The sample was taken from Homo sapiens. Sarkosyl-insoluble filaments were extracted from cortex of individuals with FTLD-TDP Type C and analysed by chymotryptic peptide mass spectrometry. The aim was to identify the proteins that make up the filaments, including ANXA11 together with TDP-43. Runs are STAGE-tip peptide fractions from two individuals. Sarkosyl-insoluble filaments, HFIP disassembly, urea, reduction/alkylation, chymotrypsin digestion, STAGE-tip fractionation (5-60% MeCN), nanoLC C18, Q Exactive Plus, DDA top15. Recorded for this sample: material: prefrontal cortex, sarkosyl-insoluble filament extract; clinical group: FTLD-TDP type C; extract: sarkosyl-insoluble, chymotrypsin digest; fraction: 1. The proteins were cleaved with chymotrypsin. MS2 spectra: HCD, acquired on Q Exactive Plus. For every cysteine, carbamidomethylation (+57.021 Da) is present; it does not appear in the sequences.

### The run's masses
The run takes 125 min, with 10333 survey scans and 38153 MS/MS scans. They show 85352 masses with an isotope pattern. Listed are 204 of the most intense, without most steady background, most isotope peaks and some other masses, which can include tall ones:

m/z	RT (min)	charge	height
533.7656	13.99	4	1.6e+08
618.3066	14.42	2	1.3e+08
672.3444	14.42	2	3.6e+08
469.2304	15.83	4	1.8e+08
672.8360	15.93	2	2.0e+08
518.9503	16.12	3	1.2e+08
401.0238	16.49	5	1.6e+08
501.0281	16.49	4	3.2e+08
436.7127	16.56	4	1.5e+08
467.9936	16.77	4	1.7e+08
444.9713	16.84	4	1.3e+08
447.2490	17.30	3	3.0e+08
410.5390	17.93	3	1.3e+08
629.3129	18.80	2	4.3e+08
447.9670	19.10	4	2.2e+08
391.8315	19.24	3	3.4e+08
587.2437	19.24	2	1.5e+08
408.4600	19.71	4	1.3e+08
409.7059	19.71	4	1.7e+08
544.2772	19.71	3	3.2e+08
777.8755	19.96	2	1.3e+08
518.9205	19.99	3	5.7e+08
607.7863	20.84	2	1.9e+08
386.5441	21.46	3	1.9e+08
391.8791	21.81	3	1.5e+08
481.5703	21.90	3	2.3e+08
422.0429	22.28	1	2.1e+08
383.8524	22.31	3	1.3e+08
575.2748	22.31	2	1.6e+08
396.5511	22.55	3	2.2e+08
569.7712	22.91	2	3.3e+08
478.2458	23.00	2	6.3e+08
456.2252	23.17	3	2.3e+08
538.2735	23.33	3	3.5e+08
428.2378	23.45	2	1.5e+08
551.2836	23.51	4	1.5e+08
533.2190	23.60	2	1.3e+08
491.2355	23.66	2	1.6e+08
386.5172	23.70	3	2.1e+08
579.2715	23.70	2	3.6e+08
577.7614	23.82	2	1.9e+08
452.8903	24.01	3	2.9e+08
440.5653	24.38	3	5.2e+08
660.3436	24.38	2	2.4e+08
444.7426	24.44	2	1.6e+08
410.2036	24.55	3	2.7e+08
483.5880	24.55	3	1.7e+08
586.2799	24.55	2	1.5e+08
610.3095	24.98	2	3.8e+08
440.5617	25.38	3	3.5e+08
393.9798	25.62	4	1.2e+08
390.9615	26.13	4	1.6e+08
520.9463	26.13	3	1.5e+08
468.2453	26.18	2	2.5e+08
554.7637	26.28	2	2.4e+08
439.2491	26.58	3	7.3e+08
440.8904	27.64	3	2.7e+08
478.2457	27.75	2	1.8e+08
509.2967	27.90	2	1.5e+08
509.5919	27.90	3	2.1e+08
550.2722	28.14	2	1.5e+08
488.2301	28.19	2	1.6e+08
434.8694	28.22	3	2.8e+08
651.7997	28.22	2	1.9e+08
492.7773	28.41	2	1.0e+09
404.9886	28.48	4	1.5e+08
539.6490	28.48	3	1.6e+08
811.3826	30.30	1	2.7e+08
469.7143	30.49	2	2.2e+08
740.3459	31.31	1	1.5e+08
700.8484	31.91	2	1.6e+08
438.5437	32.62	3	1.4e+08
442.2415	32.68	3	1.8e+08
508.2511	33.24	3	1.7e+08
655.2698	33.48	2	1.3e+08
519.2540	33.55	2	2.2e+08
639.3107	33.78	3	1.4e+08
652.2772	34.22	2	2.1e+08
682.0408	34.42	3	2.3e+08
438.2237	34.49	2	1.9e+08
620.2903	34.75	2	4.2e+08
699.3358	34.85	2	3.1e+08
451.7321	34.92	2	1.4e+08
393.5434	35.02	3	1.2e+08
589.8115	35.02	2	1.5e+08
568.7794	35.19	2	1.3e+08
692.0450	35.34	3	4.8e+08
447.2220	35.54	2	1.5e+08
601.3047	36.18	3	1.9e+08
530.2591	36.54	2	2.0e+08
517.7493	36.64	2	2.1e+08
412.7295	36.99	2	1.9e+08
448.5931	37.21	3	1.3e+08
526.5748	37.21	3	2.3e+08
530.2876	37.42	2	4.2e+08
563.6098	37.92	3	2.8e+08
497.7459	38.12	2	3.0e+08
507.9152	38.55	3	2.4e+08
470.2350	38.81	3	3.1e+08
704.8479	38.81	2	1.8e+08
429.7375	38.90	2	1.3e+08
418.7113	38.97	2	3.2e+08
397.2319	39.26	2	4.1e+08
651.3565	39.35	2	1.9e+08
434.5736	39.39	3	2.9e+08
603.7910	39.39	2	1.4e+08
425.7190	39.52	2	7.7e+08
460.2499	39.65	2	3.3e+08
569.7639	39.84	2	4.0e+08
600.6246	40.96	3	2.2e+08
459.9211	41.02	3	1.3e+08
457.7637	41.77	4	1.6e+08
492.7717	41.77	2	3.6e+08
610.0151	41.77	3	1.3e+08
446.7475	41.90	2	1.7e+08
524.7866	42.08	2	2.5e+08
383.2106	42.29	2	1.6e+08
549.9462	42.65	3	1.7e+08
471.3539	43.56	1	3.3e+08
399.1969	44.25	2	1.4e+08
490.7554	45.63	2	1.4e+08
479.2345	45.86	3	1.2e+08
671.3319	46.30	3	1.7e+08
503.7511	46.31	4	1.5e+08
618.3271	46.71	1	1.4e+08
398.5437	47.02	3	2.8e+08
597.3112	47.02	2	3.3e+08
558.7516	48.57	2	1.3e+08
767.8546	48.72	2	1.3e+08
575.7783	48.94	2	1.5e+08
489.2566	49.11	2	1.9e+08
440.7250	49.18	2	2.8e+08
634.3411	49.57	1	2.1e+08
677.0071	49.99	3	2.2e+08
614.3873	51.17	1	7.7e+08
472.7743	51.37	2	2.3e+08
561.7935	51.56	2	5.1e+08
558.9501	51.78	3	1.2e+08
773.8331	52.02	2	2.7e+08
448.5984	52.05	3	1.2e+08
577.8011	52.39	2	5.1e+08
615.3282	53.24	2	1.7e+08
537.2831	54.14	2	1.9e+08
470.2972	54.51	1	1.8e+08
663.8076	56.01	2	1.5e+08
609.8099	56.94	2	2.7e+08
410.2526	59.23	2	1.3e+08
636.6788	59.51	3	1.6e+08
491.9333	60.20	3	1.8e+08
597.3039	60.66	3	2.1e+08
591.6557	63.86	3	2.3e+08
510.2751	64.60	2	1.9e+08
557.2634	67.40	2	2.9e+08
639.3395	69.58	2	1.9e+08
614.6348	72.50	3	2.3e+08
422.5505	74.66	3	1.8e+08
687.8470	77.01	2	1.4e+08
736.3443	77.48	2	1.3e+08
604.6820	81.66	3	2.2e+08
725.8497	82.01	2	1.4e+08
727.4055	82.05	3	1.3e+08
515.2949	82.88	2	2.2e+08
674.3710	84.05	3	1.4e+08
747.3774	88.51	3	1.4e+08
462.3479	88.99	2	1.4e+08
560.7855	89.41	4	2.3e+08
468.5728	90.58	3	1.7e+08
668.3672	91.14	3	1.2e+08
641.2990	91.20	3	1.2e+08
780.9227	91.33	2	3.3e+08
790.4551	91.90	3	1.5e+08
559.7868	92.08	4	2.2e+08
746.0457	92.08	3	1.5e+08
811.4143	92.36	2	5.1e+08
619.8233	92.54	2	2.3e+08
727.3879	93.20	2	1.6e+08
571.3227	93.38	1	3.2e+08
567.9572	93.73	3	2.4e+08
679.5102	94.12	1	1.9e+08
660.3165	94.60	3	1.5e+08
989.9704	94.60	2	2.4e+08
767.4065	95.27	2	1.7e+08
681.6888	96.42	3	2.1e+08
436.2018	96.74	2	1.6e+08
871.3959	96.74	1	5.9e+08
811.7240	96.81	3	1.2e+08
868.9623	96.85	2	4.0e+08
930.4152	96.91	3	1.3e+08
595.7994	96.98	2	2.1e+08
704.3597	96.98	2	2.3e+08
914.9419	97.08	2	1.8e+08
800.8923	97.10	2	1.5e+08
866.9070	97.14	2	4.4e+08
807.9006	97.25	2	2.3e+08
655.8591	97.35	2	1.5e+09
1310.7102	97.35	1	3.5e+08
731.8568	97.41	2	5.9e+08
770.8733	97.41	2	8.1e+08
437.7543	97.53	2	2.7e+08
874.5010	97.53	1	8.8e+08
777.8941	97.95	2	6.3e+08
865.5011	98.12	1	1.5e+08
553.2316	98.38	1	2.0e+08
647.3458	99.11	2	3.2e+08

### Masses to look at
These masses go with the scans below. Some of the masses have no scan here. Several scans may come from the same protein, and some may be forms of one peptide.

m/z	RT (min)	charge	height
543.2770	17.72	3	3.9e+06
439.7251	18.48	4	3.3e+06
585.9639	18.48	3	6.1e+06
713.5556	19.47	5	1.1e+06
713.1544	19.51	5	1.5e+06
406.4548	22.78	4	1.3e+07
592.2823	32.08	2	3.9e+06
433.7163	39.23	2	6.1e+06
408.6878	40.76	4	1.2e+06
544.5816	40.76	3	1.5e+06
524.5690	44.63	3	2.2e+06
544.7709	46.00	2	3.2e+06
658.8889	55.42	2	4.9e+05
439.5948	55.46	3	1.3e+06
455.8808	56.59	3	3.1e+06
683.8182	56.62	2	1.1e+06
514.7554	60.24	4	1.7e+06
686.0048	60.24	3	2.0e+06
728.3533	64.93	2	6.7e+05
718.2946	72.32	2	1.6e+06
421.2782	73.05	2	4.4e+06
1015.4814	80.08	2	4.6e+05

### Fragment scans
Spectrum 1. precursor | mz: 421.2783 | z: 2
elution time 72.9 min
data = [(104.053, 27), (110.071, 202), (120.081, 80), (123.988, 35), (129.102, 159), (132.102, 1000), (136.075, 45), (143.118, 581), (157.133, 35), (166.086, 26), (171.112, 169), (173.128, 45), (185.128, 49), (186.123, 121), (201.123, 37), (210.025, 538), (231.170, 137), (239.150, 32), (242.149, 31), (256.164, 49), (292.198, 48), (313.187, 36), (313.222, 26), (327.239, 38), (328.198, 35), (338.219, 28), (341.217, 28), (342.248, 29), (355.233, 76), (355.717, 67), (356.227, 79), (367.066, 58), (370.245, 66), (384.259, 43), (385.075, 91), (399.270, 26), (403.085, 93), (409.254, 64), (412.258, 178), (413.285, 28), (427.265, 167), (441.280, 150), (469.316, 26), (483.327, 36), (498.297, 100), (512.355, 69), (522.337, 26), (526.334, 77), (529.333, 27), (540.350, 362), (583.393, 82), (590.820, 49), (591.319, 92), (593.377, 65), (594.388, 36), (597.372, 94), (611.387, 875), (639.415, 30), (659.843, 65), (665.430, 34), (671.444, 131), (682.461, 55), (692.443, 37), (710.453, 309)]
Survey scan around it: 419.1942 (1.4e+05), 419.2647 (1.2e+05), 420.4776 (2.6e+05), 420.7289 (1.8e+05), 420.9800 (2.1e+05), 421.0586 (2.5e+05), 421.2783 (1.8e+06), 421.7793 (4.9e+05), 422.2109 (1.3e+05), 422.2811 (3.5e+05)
Ion assignments:
132.102 y1
143.118 a2
157.133 internal-AI-28
171.112 b2
185.128 internal-AI
186.123 internal-GK
231.170 y2
256.164 internal-AIA
313.222 internal-KAI
338.219 b4-18
355.233 internal-AIAV
356.227 b4
370.245 internal-IGKA
384.259 internal-KAIA
399.270 a5
409.254 b5-18
427.265 b5
512.355 a6
522.337 b6-18
540.350 b6
583.393 a7
593.377 b7-18
611.387 b7
671.444 y7
682.461 a8
692.443 b8-18
710.453 b8
Possible sequences:
1) GIGKAIAVL	good, 95%
From: ATP-dependent 6-phosphofructokinase, muscle type (PFKM, P08237)

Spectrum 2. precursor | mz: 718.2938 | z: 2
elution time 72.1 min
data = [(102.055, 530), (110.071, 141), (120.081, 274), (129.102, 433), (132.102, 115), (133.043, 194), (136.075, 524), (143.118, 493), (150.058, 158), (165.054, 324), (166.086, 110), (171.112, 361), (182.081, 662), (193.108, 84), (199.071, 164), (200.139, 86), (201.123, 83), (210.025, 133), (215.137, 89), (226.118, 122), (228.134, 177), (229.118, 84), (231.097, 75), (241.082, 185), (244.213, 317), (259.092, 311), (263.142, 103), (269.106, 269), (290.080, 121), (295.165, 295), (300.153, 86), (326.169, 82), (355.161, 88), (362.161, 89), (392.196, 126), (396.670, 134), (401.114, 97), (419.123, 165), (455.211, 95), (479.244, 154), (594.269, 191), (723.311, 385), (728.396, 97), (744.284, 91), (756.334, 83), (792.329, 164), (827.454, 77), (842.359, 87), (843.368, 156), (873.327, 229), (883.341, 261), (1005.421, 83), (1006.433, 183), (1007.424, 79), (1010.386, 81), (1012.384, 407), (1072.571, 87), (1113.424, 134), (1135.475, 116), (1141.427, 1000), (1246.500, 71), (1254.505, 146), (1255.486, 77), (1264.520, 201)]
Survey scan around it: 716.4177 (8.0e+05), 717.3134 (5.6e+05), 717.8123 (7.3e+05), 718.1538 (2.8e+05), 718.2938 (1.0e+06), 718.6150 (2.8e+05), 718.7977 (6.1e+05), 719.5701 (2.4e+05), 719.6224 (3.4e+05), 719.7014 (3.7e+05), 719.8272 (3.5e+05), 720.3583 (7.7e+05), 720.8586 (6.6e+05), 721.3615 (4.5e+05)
Ion assignments:
102.055 imm. E
110.071 imm. H
133.043 imm. C(cam)
136.075 imm. Y
182.081 y1
269.106 b2
295.165 y2
326.169 internal-PLD
362.161 b6^2
401.114 internal-ECE-18
419.123 internal-ECE
455.211 internal-PLDE
479.244 b4
594.269 b5
723.311 b6
744.284 internal-PLDECE
883.341 b7
1012.384 b8
1113.424 a9
1141.427 b9
1254.505 b10
Possible sequences:
1) HMPLDECEELY	firm, 99%
From: Calcium-independent phospholipase A2-gamma (PNPLA8, Q9NP80)

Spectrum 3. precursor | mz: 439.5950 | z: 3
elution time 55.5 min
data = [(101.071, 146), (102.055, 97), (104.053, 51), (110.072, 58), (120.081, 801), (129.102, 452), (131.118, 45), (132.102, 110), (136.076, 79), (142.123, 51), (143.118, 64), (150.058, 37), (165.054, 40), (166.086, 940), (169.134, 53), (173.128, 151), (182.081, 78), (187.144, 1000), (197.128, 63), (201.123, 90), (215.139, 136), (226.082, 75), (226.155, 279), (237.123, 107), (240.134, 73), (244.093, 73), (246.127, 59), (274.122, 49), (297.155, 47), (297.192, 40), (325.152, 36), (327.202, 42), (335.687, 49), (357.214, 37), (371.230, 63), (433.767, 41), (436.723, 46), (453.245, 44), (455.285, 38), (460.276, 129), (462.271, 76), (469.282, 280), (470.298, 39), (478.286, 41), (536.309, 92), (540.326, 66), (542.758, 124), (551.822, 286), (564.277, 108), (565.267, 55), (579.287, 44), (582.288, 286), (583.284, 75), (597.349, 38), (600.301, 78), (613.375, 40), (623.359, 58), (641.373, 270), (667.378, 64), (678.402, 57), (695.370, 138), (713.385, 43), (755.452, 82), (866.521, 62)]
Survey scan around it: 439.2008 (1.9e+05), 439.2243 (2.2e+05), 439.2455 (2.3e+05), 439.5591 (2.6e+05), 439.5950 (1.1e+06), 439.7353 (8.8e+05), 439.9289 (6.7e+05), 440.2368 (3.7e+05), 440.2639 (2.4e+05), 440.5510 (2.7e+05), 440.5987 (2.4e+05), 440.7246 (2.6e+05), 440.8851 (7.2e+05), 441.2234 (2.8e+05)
Ion assignments:
120.081 imm. F
166.086 y1
187.144 a2
197.128 b2-18
215.139 b2
226.155 internal-PK
237.123 y2
297.192 internal-PKA
327.202 internal-IVN
462.271 y4
551.822 y10^2
613.375 a6
623.359 b6-18
641.373 b6
Possible sequences:
1) TIVNRGITPKAF	good, 90%
From: Calcium-independent phospholipase A2-gamma (PNPLA8, Q9NP80)

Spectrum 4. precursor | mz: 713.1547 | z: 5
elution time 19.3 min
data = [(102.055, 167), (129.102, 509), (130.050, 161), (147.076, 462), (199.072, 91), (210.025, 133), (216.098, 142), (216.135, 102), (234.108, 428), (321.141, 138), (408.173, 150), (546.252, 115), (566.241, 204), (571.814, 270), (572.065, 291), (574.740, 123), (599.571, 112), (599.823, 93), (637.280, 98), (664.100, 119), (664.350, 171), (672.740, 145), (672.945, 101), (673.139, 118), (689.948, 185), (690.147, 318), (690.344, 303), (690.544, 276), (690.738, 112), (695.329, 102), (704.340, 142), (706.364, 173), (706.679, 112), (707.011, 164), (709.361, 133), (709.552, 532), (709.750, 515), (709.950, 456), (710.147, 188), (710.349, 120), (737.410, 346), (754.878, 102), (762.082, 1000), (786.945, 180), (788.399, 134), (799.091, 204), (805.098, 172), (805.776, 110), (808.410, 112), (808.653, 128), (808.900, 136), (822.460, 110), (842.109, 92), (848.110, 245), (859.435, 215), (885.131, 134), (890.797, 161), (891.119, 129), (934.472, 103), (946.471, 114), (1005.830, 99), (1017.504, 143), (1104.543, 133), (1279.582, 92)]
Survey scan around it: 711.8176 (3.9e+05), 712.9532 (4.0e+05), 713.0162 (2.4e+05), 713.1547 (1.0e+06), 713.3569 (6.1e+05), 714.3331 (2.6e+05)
Ion assignments:
102.055 imm. E
546.252 b5
574.740 b10^2
689.948 y30^5
690.147 y30^5 13C
690.344 y30^5 13C2
690.544 y30^5 13C3
709.552 precursor-17^5
709.750 precursor-17^5 13C
709.950 precursor-17^5 13C2
710.147 precursor-17^5 13C3
737.410 y12^2
762.082 y20^3
786.945 y13^2
805.098 y21^3
822.460 y14^2
848.110 y22^3
890.797 y23^3
1005.830 y26^3
Possible sequences:
1) DSKSQSEEQEEPAKTDQAVSKDRNAEEKKRL isolated at M+1	good, 90%
From: Calcium-independent phospholipase A2-gamma (PNPLA8, Q9NP80)

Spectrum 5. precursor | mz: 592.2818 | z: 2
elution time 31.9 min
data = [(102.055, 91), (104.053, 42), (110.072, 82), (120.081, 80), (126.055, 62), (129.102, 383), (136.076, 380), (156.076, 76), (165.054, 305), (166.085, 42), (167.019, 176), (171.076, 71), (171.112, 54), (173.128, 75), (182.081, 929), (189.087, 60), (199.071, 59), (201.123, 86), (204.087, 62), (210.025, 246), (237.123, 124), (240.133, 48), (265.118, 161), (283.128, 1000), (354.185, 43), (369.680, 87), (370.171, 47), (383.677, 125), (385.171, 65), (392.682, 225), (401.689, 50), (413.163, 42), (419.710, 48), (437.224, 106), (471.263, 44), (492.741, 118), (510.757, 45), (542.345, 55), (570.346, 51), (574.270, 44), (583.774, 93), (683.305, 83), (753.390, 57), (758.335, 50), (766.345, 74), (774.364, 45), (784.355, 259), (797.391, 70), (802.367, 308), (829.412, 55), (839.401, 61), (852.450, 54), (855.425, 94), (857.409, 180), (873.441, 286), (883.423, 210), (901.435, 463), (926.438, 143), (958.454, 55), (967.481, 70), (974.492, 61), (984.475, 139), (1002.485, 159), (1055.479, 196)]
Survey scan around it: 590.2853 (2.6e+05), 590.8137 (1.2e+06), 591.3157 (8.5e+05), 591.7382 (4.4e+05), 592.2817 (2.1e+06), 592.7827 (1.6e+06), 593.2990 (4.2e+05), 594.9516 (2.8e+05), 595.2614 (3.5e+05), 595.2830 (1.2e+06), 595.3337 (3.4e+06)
Ion assignments:
102.055 a1
136.076 imm. Y
173.128 internal-TV-28
182.081 y1
189.087 a2
199.071 b2-18
201.123 internal-TV
265.118 y2-18
283.128 y2
392.682 b7-18^2
401.689 b7^2
413.163 b4-18
471.263 internal-VRNT
492.741 b9-18^2
583.774 precursor-17^2
683.305 b6-18
753.390 y6
784.355 b7-18
802.367 b7
852.450 y7
873.441 a8
883.423 b8-18
901.435 b8
967.481 y8
974.492 a9
984.475 b9-18
1002.485 b9
Possible sequences:
1) ESDVRNTVTY	firm, 99%
From: Calcium-independent phospholipase A2-gamma (PNPLA8, Q9NP80)

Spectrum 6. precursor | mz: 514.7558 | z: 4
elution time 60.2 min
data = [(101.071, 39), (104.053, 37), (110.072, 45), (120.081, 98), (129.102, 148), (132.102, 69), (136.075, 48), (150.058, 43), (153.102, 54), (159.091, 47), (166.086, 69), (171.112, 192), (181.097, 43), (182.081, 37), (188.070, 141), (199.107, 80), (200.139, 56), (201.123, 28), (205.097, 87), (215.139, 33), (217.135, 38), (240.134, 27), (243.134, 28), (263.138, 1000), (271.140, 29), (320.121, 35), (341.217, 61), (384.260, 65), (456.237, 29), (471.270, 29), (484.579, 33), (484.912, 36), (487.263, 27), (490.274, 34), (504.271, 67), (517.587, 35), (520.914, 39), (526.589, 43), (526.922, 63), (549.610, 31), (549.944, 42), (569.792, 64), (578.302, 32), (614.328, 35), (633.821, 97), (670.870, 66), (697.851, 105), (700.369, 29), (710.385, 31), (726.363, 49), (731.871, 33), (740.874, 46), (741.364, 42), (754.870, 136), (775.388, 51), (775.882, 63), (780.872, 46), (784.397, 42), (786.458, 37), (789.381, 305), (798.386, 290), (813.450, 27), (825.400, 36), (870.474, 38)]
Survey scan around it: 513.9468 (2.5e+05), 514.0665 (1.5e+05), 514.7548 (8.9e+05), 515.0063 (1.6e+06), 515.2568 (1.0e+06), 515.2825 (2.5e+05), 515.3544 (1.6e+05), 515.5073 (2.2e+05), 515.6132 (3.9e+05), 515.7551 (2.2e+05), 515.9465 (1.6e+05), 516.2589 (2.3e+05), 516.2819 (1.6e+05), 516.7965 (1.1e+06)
Ion assignments:
101.071 imm. Q
104.053 imm. M
110.072 imm. H
120.081 imm. F
166.086 y1
171.112 internal-LG
181.097 internal-PT-18
199.107 internal-PT
263.138 y2
484.579 b13^3
484.912 b13^3 13C
487.263 b4
504.271 b9^2
569.792 b10^2
633.821 b11^2
697.851 b12^2
700.369 b6
726.363 b13^2
754.870 b14^2
789.381 b15-18^2
798.386 b15^2
813.450 b7
870.474 b8
Possible sequences:
1) DSRKNVLGHMQQGGSPTPF	firm, 99%
From: ATP-dependent 6-phosphofructokinase, muscle type (PFKM, P08237)

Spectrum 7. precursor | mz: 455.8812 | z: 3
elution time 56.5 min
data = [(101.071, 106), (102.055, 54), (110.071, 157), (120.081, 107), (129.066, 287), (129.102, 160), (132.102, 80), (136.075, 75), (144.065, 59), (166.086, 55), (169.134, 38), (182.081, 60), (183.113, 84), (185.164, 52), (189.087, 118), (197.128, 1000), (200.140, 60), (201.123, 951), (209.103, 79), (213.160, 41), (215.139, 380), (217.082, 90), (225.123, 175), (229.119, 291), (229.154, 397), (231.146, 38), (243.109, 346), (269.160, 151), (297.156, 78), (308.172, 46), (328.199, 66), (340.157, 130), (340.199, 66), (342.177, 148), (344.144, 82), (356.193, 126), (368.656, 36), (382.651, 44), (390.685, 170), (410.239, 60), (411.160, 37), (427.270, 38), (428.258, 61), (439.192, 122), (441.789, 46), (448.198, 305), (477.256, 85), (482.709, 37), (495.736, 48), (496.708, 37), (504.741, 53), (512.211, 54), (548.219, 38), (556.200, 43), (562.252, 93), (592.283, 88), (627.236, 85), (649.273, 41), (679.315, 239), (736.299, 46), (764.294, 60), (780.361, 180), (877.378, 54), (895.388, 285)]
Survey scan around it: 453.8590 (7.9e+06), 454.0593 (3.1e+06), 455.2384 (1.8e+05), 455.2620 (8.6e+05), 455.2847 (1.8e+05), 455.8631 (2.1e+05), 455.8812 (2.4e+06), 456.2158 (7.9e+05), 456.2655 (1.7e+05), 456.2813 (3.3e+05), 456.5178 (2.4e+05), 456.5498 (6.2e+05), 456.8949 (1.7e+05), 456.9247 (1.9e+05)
Ion assignments:
102.055 a1
110.071 imm. H
132.102 y1
215.139 a2
225.123 b2-18
269.160 y2
340.157 y6^2
340.199 y3
344.144 internal-DLD
390.685 y7^2
411.160 internal-SDHA
439.192 y8-18^2
448.198 y8^2
477.256 y4
495.736 y9-18^2
504.741 y9^2
562.252 y10^2
592.283 y5
679.315 y6
780.361 y7
877.378 y8-18
895.388 y8
Possible sequences:
1) EIDLDTSDHAHL	firm, 99%
From: ATP-dependent 6-phosphofructokinase, muscle type (PFKM, P08237)

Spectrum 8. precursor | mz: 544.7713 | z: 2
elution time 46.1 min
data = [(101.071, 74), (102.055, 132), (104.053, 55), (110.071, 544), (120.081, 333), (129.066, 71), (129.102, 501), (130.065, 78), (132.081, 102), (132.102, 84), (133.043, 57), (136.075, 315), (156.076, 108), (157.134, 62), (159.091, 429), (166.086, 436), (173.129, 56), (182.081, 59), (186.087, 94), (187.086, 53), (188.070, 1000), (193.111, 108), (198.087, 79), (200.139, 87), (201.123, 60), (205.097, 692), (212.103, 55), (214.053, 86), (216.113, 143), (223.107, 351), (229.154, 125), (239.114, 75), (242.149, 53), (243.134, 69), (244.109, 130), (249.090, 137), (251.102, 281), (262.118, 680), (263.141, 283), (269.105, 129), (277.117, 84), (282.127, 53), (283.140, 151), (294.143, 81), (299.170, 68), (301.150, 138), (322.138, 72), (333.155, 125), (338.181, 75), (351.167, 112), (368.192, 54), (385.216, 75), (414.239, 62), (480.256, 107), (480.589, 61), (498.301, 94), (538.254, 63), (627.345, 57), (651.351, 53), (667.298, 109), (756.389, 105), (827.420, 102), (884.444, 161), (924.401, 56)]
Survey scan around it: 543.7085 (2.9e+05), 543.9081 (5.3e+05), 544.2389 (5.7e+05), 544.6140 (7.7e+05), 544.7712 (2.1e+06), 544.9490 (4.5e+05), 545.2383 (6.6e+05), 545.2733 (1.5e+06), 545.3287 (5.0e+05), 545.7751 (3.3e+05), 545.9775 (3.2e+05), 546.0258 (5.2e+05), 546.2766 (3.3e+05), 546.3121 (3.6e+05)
Ion assignments:
101.071 imm. Q
102.055 imm. E
159.091 imm. W
187.086 y1-18
200.139 b2
205.097 y1
244.109 y2-18
262.118 y2
299.170 internal-GQI
333.155 y3
368.192 b4-17
385.216 b4
498.301 b5
627.345 b6
756.389 b7
827.420 b8
884.444 b9
Possible sequences:
1) AKGQIEEAGW	firm, 99%
From: ATP-dependent 6-phosphofructokinase, muscle type (PFKM, P08237)

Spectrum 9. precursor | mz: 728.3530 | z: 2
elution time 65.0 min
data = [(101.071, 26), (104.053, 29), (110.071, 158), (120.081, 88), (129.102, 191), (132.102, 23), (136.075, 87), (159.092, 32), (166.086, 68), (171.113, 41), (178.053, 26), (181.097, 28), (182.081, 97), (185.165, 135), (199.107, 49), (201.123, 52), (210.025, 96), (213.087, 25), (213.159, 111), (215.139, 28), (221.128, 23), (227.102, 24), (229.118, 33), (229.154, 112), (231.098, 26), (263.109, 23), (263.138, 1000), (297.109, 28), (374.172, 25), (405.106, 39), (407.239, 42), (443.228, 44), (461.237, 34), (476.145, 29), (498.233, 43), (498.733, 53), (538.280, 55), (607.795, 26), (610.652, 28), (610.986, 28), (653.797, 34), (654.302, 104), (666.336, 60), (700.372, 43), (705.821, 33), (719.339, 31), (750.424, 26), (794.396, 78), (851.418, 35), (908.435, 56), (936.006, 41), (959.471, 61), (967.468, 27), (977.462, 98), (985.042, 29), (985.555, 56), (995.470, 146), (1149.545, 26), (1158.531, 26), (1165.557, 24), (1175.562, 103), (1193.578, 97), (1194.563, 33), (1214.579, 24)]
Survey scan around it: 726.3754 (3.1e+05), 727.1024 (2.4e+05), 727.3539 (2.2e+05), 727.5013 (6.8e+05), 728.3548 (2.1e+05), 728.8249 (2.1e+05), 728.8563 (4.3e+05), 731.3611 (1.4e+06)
Relative to scan 6, this peptide measures about 600.30 Da lighter. The peaks in common include scan 6's y1 and y2. Moved by the same mass, divided by the ion's charge: that scan's b15^2 to 498.233 (b10^2 here).
Ion assignments:
101.071 imm. Q
104.053 imm. M
110.071 imm. H
120.081 imm. F
166.086 y1
171.113 internal-LG
181.097 internal-PT-18
185.165 a2
199.107 internal-PT
213.159 b2
263.138 y2
407.239 b4
443.228 y4-18
461.237 y4
498.233 b10^2
498.733 b10^2 13C
538.280 b5
666.336 b6
794.396 b7
851.418 b8
908.435 b9
977.462 b10-18
995.470 b10
1175.562 b12-18
1193.578 b12
Possible sequences:
1) VLGHMQQGGSPTPF	firm, 99%
From: ATP-dependent 6-phosphofructokinase, muscle type (PFKM, P08237)

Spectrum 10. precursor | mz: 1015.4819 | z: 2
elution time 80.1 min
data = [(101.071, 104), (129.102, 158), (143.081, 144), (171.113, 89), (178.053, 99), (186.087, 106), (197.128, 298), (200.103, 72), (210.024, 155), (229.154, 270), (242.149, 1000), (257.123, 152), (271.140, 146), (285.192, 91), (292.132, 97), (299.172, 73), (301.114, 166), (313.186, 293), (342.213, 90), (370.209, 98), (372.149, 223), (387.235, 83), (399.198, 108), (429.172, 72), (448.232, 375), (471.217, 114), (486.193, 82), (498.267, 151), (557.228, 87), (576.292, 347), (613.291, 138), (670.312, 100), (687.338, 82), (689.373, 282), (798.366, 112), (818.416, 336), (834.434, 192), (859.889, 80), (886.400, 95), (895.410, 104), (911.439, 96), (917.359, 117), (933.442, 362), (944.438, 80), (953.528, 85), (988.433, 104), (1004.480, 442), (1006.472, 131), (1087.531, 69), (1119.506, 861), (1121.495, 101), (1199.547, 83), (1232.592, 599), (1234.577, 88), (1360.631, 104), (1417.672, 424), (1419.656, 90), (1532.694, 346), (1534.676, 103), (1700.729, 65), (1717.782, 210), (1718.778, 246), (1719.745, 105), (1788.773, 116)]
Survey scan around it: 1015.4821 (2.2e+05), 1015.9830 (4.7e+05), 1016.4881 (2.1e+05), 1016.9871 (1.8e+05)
Ion assignments:
101.071 imm. Q
143.081 b2
171.113 internal-AV
186.087 internal-GQ
242.149 b3
257.123 internal-AGQ
285.192 a4
292.132 y2
299.172 internal-GQI
301.114 internal-GQD
313.186 b4
342.213 a5
370.209 b5
372.149 internal-AGQD
429.172 internal-QDGQ
448.232 y3
498.267 b6
576.292 y4
613.291 b7
670.312 b8
689.373 y5
798.366 b9
818.416 y6
886.400 y16-17^2
933.442 y7
944.438 y17^2
1004.480 y8
1006.472 precursor-18^2
1119.506 y9
1232.592 y10
1417.672 y12
1532.694 y13
1717.782 y15
1718.778 y15 13C
Possible sequences:
1) AAVAGQDGQIDADELQRCL	firm, 99%
From: Sorcin (SRI, P30626)

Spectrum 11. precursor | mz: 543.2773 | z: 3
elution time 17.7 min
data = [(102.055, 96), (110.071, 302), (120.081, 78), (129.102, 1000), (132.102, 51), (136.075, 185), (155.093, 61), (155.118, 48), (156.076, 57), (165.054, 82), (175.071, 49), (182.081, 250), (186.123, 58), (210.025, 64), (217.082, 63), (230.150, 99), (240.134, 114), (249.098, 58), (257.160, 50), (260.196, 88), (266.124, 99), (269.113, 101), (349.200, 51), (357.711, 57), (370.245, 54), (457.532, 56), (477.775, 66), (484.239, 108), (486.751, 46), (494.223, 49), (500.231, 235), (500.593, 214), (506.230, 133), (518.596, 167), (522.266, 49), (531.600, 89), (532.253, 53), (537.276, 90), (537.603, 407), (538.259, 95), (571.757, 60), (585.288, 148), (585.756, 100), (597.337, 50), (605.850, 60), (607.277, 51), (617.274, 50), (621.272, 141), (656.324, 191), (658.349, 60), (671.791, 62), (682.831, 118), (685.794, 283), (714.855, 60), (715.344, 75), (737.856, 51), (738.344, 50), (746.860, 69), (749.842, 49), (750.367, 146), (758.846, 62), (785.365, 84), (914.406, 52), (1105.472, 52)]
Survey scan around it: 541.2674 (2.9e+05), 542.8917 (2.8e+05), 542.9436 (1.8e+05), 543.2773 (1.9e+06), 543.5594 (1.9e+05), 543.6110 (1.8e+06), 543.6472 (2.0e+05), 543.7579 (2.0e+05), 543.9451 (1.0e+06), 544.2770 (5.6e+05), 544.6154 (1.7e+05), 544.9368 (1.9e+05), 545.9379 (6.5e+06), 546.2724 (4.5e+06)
Ion assignments:
102.055 imm. E
120.081 b3-18^2
136.075 imm. Y
182.081 y1
240.134 b3-17
257.160 b3
269.113 y2
349.200 b7-17^2
357.711 b7^2
370.245 internal-AGKI
484.239 y4
486.751 b9^2
522.266 b10^2
537.276 precursor-18^3
537.603 precursor-17^3
585.288 y5
656.324 y6
750.367 y14^2
785.365 y7
914.406 y8
Possible sequences:
1) KAGKITDEEATKSSY	firm, 99%
From: ATP-dependent 6-phosphofructokinase, muscle type (PFKM, P08237)

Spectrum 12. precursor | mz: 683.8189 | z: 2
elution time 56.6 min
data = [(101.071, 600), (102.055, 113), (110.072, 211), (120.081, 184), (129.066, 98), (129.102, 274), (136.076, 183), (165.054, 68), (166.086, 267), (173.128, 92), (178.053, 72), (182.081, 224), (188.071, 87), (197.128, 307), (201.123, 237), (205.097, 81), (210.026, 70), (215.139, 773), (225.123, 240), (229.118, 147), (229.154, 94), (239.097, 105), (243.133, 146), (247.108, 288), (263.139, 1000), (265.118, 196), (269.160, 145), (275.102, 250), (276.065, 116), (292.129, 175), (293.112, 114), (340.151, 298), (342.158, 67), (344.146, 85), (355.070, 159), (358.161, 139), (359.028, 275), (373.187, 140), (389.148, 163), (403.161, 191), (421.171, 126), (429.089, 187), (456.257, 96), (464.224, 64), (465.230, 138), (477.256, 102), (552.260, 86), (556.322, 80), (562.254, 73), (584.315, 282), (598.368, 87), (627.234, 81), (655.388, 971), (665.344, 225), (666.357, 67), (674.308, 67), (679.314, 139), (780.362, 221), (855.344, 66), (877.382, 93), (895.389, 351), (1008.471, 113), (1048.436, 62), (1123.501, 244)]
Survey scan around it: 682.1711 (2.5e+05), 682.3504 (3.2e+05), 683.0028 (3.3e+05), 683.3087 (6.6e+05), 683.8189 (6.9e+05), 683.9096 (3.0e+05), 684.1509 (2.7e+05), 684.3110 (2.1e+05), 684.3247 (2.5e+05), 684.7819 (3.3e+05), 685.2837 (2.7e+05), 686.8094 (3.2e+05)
Ion assignments:
102.055 a1
110.072 imm. H
215.139 a2
225.123 b2-18
243.133 b2
269.160 y2
340.151 b3-18
344.146 internal-DLD
358.161 b3
477.256 y4
562.254 y10^2
674.308 precursor-18^2
679.314 y6
780.362 y7
877.382 y8-18
895.389 y8
1008.471 y9
1123.501 y10
Possible sequences:
1) EIDLDTSDHAHL isolated at M+1	firm, 99%
From: ATP-dependent 6-phosphofructokinase, muscle type (PFKM, P08237)

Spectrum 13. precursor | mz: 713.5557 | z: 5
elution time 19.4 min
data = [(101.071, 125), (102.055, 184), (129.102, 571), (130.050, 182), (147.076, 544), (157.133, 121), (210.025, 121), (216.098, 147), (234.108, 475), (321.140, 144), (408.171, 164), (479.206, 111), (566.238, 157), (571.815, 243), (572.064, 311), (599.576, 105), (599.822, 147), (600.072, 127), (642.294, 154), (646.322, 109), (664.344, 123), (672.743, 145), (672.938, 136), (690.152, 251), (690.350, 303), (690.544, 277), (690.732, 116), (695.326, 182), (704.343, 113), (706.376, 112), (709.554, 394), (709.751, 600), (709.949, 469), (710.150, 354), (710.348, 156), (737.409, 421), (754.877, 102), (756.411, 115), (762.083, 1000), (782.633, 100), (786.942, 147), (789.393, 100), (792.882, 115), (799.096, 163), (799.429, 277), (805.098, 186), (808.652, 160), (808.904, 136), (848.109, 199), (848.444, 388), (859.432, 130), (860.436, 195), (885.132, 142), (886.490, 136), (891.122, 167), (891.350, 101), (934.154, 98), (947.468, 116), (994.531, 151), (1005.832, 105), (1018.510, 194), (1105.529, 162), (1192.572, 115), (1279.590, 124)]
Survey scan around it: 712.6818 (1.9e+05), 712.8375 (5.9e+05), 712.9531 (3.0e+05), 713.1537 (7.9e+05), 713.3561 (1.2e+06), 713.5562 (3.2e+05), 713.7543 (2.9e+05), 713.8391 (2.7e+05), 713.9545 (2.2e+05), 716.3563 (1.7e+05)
Ion assignments:
101.071 imm. Q
102.055 imm. E
709.554 precursor-17^5
709.751 precursor-17^5 13C
709.949 precursor-17^5 13C2
710.150 precursor-17^5 13C3
737.409 y12^2
762.083 y20^3
786.942 y13^2
805.098 y21^3
848.109 y22^3
848.444 y22^3 13C
886.490 y15^2
994.531 y17^2
1005.832 y26^3
Possible sequences:
1) DSKSQSEEQEEPAKTDQAVSKDRNAEEKKRL isolated at M+3	good, 90%
From: Calcium-independent phospholipase A2-gamma (PNPLA8, Q9NP80)

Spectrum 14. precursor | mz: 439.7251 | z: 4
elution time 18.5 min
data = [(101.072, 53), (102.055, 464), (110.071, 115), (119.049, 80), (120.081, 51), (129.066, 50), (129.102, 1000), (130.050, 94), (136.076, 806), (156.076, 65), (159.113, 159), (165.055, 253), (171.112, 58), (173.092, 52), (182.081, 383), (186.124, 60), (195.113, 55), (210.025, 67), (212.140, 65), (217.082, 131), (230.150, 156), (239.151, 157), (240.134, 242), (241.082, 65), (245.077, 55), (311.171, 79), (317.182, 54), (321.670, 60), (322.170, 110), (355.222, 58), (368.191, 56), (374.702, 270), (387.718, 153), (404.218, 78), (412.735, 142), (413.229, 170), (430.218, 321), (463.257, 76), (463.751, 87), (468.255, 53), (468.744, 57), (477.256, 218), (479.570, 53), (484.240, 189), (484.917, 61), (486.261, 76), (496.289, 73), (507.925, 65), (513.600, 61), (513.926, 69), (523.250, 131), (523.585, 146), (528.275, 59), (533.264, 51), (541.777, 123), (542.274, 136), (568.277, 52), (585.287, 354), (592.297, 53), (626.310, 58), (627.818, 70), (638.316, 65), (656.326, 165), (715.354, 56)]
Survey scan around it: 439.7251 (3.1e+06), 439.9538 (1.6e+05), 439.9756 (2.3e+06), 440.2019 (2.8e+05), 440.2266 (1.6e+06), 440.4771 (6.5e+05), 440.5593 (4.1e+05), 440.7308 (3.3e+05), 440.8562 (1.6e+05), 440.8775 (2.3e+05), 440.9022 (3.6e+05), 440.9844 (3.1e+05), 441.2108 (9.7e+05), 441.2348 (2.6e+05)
Compared with scan 11, this peptide measures about 128.06 Da heavier. Shared peaks include scan 11's y1, y4, y5 and y6.
Ion assignments:
101.072 a1
102.055 imm. E
120.081 b2-18^2
129.066 internal-AG
136.076 imm. Y
173.092 internal-AT
182.081 y1
186.124 internal-GK
212.140 internal-TK-18
217.082 internal-TD
230.150 internal-TK
239.151 b2-18
240.134 b2-17
245.077 internal-DE
311.171 b3-17
317.182 internal-TKS
355.222 b7-18^2
368.191 b4-17
412.735 b8-18^2
413.229 b8-17^2
477.256 b9-18^2
484.240 y4
486.261 b9^2
496.289 b5-17
541.777 b10-18^2
542.274 b10-17^2
585.287 y5
627.818 b12-18^2
638.316 y6-18
656.326 y6
Possible sequences:
1) QKAGKITDEEATKSSY	good, 90%
From: ATP-dependent 6-phosphofructokinase, muscle type (PFKM, P08237)

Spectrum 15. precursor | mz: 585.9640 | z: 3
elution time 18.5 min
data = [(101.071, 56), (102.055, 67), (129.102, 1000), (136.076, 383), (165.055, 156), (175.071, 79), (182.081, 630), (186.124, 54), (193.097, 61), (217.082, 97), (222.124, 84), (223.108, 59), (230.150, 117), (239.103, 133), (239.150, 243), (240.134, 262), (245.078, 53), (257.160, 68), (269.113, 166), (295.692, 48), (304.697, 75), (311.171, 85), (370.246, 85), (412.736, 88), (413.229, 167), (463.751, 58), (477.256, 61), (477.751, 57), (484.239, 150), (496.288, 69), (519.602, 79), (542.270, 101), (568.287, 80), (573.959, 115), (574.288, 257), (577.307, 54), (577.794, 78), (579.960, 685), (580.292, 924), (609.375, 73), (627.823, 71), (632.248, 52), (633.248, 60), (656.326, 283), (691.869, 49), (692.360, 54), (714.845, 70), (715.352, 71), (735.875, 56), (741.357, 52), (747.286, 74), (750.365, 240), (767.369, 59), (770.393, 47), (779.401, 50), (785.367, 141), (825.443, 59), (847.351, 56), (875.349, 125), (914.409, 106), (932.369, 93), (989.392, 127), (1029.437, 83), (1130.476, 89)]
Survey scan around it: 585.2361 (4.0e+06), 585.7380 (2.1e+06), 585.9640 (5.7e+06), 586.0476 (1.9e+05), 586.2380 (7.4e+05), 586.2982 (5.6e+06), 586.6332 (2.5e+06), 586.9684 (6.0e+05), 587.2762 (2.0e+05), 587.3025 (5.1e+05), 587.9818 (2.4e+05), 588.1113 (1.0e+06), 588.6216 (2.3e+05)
Same neutral mass as scan 14, at another charge and at about the same time. Shared peaks include that scan's y1, y4 and y6.
Ion assignments:
101.071 a1
102.055 imm. E
136.076 imm. Y
175.071 internal-SS
182.081 y1
186.124 internal-GK
217.082 internal-TD
230.150 internal-TK
239.150 b2-18
240.134 b2-17
245.078 internal-DE
257.160 b2
269.113 y2
304.697 b6-18^2
311.171 b3-17
370.246 internal-AGKI
412.736 b8-18^2
413.229 b8-17^2
477.256 b9-18^2
477.751 b9-17^2
484.239 y4
496.288 b5-17
542.270 b10-17^2
579.960 precursor-18^3
580.292 precursor-17^3
609.375 b6-17
627.823 b12-18^2
656.326 y6
691.869 b13-18^2
692.360 b13-17^2
714.845 y13^2
715.352 y13^2 13C
735.875 b14-17^2
741.357 y14-18^2
750.365 y14^2
785.367 y7
825.443 b8-17
914.409 y8
1029.437 y9
1130.476 y10
Possible sequences:
1) QKAGKITDEEATKSSY	firm, 99%
From: ATP-dependent 6-phosphofructokinase, muscle type (PFKM, P08237)

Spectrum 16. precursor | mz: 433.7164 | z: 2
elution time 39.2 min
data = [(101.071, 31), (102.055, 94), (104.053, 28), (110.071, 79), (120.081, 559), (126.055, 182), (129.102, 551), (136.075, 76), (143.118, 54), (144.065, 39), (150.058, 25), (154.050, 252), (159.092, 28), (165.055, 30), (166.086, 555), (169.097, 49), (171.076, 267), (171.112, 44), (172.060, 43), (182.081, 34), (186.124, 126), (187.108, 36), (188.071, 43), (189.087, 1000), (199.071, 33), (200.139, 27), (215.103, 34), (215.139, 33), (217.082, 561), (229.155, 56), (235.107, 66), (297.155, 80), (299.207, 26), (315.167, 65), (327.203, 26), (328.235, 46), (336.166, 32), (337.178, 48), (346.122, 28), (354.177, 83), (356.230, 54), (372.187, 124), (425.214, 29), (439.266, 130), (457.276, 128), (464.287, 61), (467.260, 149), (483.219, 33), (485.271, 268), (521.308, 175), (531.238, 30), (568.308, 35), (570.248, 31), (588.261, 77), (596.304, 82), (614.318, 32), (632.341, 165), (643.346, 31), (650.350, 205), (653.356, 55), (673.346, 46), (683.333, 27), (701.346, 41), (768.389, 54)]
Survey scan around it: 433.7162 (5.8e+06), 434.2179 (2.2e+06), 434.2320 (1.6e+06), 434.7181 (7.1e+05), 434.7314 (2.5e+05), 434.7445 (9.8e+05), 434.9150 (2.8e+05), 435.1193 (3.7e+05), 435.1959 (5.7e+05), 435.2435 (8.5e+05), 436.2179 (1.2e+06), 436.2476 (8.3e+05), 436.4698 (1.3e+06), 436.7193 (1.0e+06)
Ion assignments:
102.055 imm. E
120.081 imm. F
143.118 internal-GI-28
166.086 y1
171.112 internal-GI
186.124 internal-GK
189.087 a2
199.071 b2-18
217.082 b2
297.155 internal-EGK-18
299.207 internal-KGI
315.167 internal-EGK
346.122 b3
356.230 internal-GKGI
372.187 internal-EGKG
464.287 y4
521.308 y5
531.238 b5
570.248 b6-18
588.261 b6
632.341 y6-18
650.350 y6
673.346 a7
683.333 b7-18
701.346 b7
Possible sequences:
1) SEEGKGIF	firm, 99%
From: ATP-dependent 6-phosphofructokinase, muscle type (PFKM, P08237)

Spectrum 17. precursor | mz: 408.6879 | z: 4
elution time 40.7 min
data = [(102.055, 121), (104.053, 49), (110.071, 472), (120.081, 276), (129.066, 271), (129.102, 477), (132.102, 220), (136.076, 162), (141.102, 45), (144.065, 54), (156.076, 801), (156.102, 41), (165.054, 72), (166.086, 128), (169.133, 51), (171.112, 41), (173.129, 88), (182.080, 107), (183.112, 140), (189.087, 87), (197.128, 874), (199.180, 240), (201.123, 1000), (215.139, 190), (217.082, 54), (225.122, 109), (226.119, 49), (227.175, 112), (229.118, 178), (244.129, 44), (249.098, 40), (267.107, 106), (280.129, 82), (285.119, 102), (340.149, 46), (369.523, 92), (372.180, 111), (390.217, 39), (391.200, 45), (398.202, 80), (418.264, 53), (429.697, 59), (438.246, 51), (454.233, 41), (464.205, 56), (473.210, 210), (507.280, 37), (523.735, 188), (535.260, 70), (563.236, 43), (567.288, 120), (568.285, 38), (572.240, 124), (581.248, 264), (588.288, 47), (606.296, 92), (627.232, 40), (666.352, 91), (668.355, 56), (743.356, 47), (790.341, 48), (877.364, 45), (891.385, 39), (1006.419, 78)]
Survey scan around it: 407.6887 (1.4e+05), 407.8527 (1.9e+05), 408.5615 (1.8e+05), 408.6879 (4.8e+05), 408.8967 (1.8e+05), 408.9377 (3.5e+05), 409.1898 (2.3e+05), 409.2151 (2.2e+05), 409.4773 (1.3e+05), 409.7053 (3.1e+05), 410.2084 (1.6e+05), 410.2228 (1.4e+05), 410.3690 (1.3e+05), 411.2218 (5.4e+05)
Compared with scan 7, the neutral mass is about 266.10 Da heavier. Shifted by that mass, divided by the ion's charge: that scan's y1 to 398.202 (y3 here), y2 to 535.260 (y4 here), y3 to 606.296 (y5 here), y4 to 743.356 (y6 here), y6^2 to 473.210 (y8^2 here).
Ion assignments:
102.055 a1
110.071 imm. H
156.076 y1
215.139 a2
225.122 b2-18
267.107 y2-18
285.119 y2
340.149 b3-18
372.180 y6^2
398.202 y3
429.697 y7^2
464.205 y8-18^2
473.210 y8^2
523.735 y9^2
535.260 y4
572.240 y10-18^2
581.248 y10^2
588.288 y5-18
606.296 y5
743.356 y6
Possible sequences:
1) EIDLDTSDHAHLEH	firm, 99%
From: ATP-dependent 6-phosphofructokinase, muscle type (PFKM, P08237)

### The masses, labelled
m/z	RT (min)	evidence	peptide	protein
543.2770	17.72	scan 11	KAGKITDEEATKSSY	PFKM
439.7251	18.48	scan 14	QKAGKITDEEATKSSY	PFKM
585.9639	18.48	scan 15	QKAGKITDEEATKSSY	PFKM
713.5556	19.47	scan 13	DSKSQSEEQEEPAKTDQAVSKDRNAEEKKRL isolated at M+3	PNPLA8
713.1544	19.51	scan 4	DSKSQSEEQEEPAKTDQAVSKDRNAEEKKRL isolated at M+1	PNPLA8
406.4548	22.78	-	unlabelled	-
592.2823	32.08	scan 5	ESDVRNTVTY	PNPLA8
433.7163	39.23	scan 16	SEEGKGIF	PFKM
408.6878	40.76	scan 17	EIDLDTSDHAHLEH	PFKM
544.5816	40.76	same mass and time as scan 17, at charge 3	EIDLDTSDHAHLEH	PFKM
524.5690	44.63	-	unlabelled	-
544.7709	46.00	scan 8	AKGQIEEAGW	PFKM
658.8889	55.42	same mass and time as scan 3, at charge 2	TIVNRGITPKAF	PNPLA8
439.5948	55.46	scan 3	TIVNRGITPKAF	PNPLA8
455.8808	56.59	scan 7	EIDLDTSDHAHL	PFKM
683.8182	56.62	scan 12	EIDLDTSDHAHL isolated at M+1	PFKM
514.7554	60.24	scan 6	DSRKNVLGHMQQGGSPTPF	PFKM
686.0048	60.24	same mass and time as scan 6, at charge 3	DSRKNVLGHMQQGGSPTPF	PFKM
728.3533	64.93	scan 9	VLGHMQQGGSPTPF	PFKM
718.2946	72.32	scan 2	HMPLDECEELY	PNPLA8
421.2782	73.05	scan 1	GIGKAIAVL	PFKM
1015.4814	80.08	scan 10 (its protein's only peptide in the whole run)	AAVAGQDGQIDADELQRCL	SRI (rests on one peptide)

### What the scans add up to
- Scans 1, 6, 7, 8, 9, 11, 12, 14, 15, 16 and 17: 9 peptides of ATP-dependent 6-phosphofructokinase, muscle type (PFKM, P08237). These scans cover residues 13-21, 140-155, 444-453, 645-671 and 756-769 of its 780 residues.
- Scans 2, 3, 4, 5 and 13: 4 peptides of Calcium-independent phospholipase A2-gamma (PNPLA8, Q9NP80). These scans cover residues 316-346, 496-506, 567-578 and 664-673 of its 782 residues.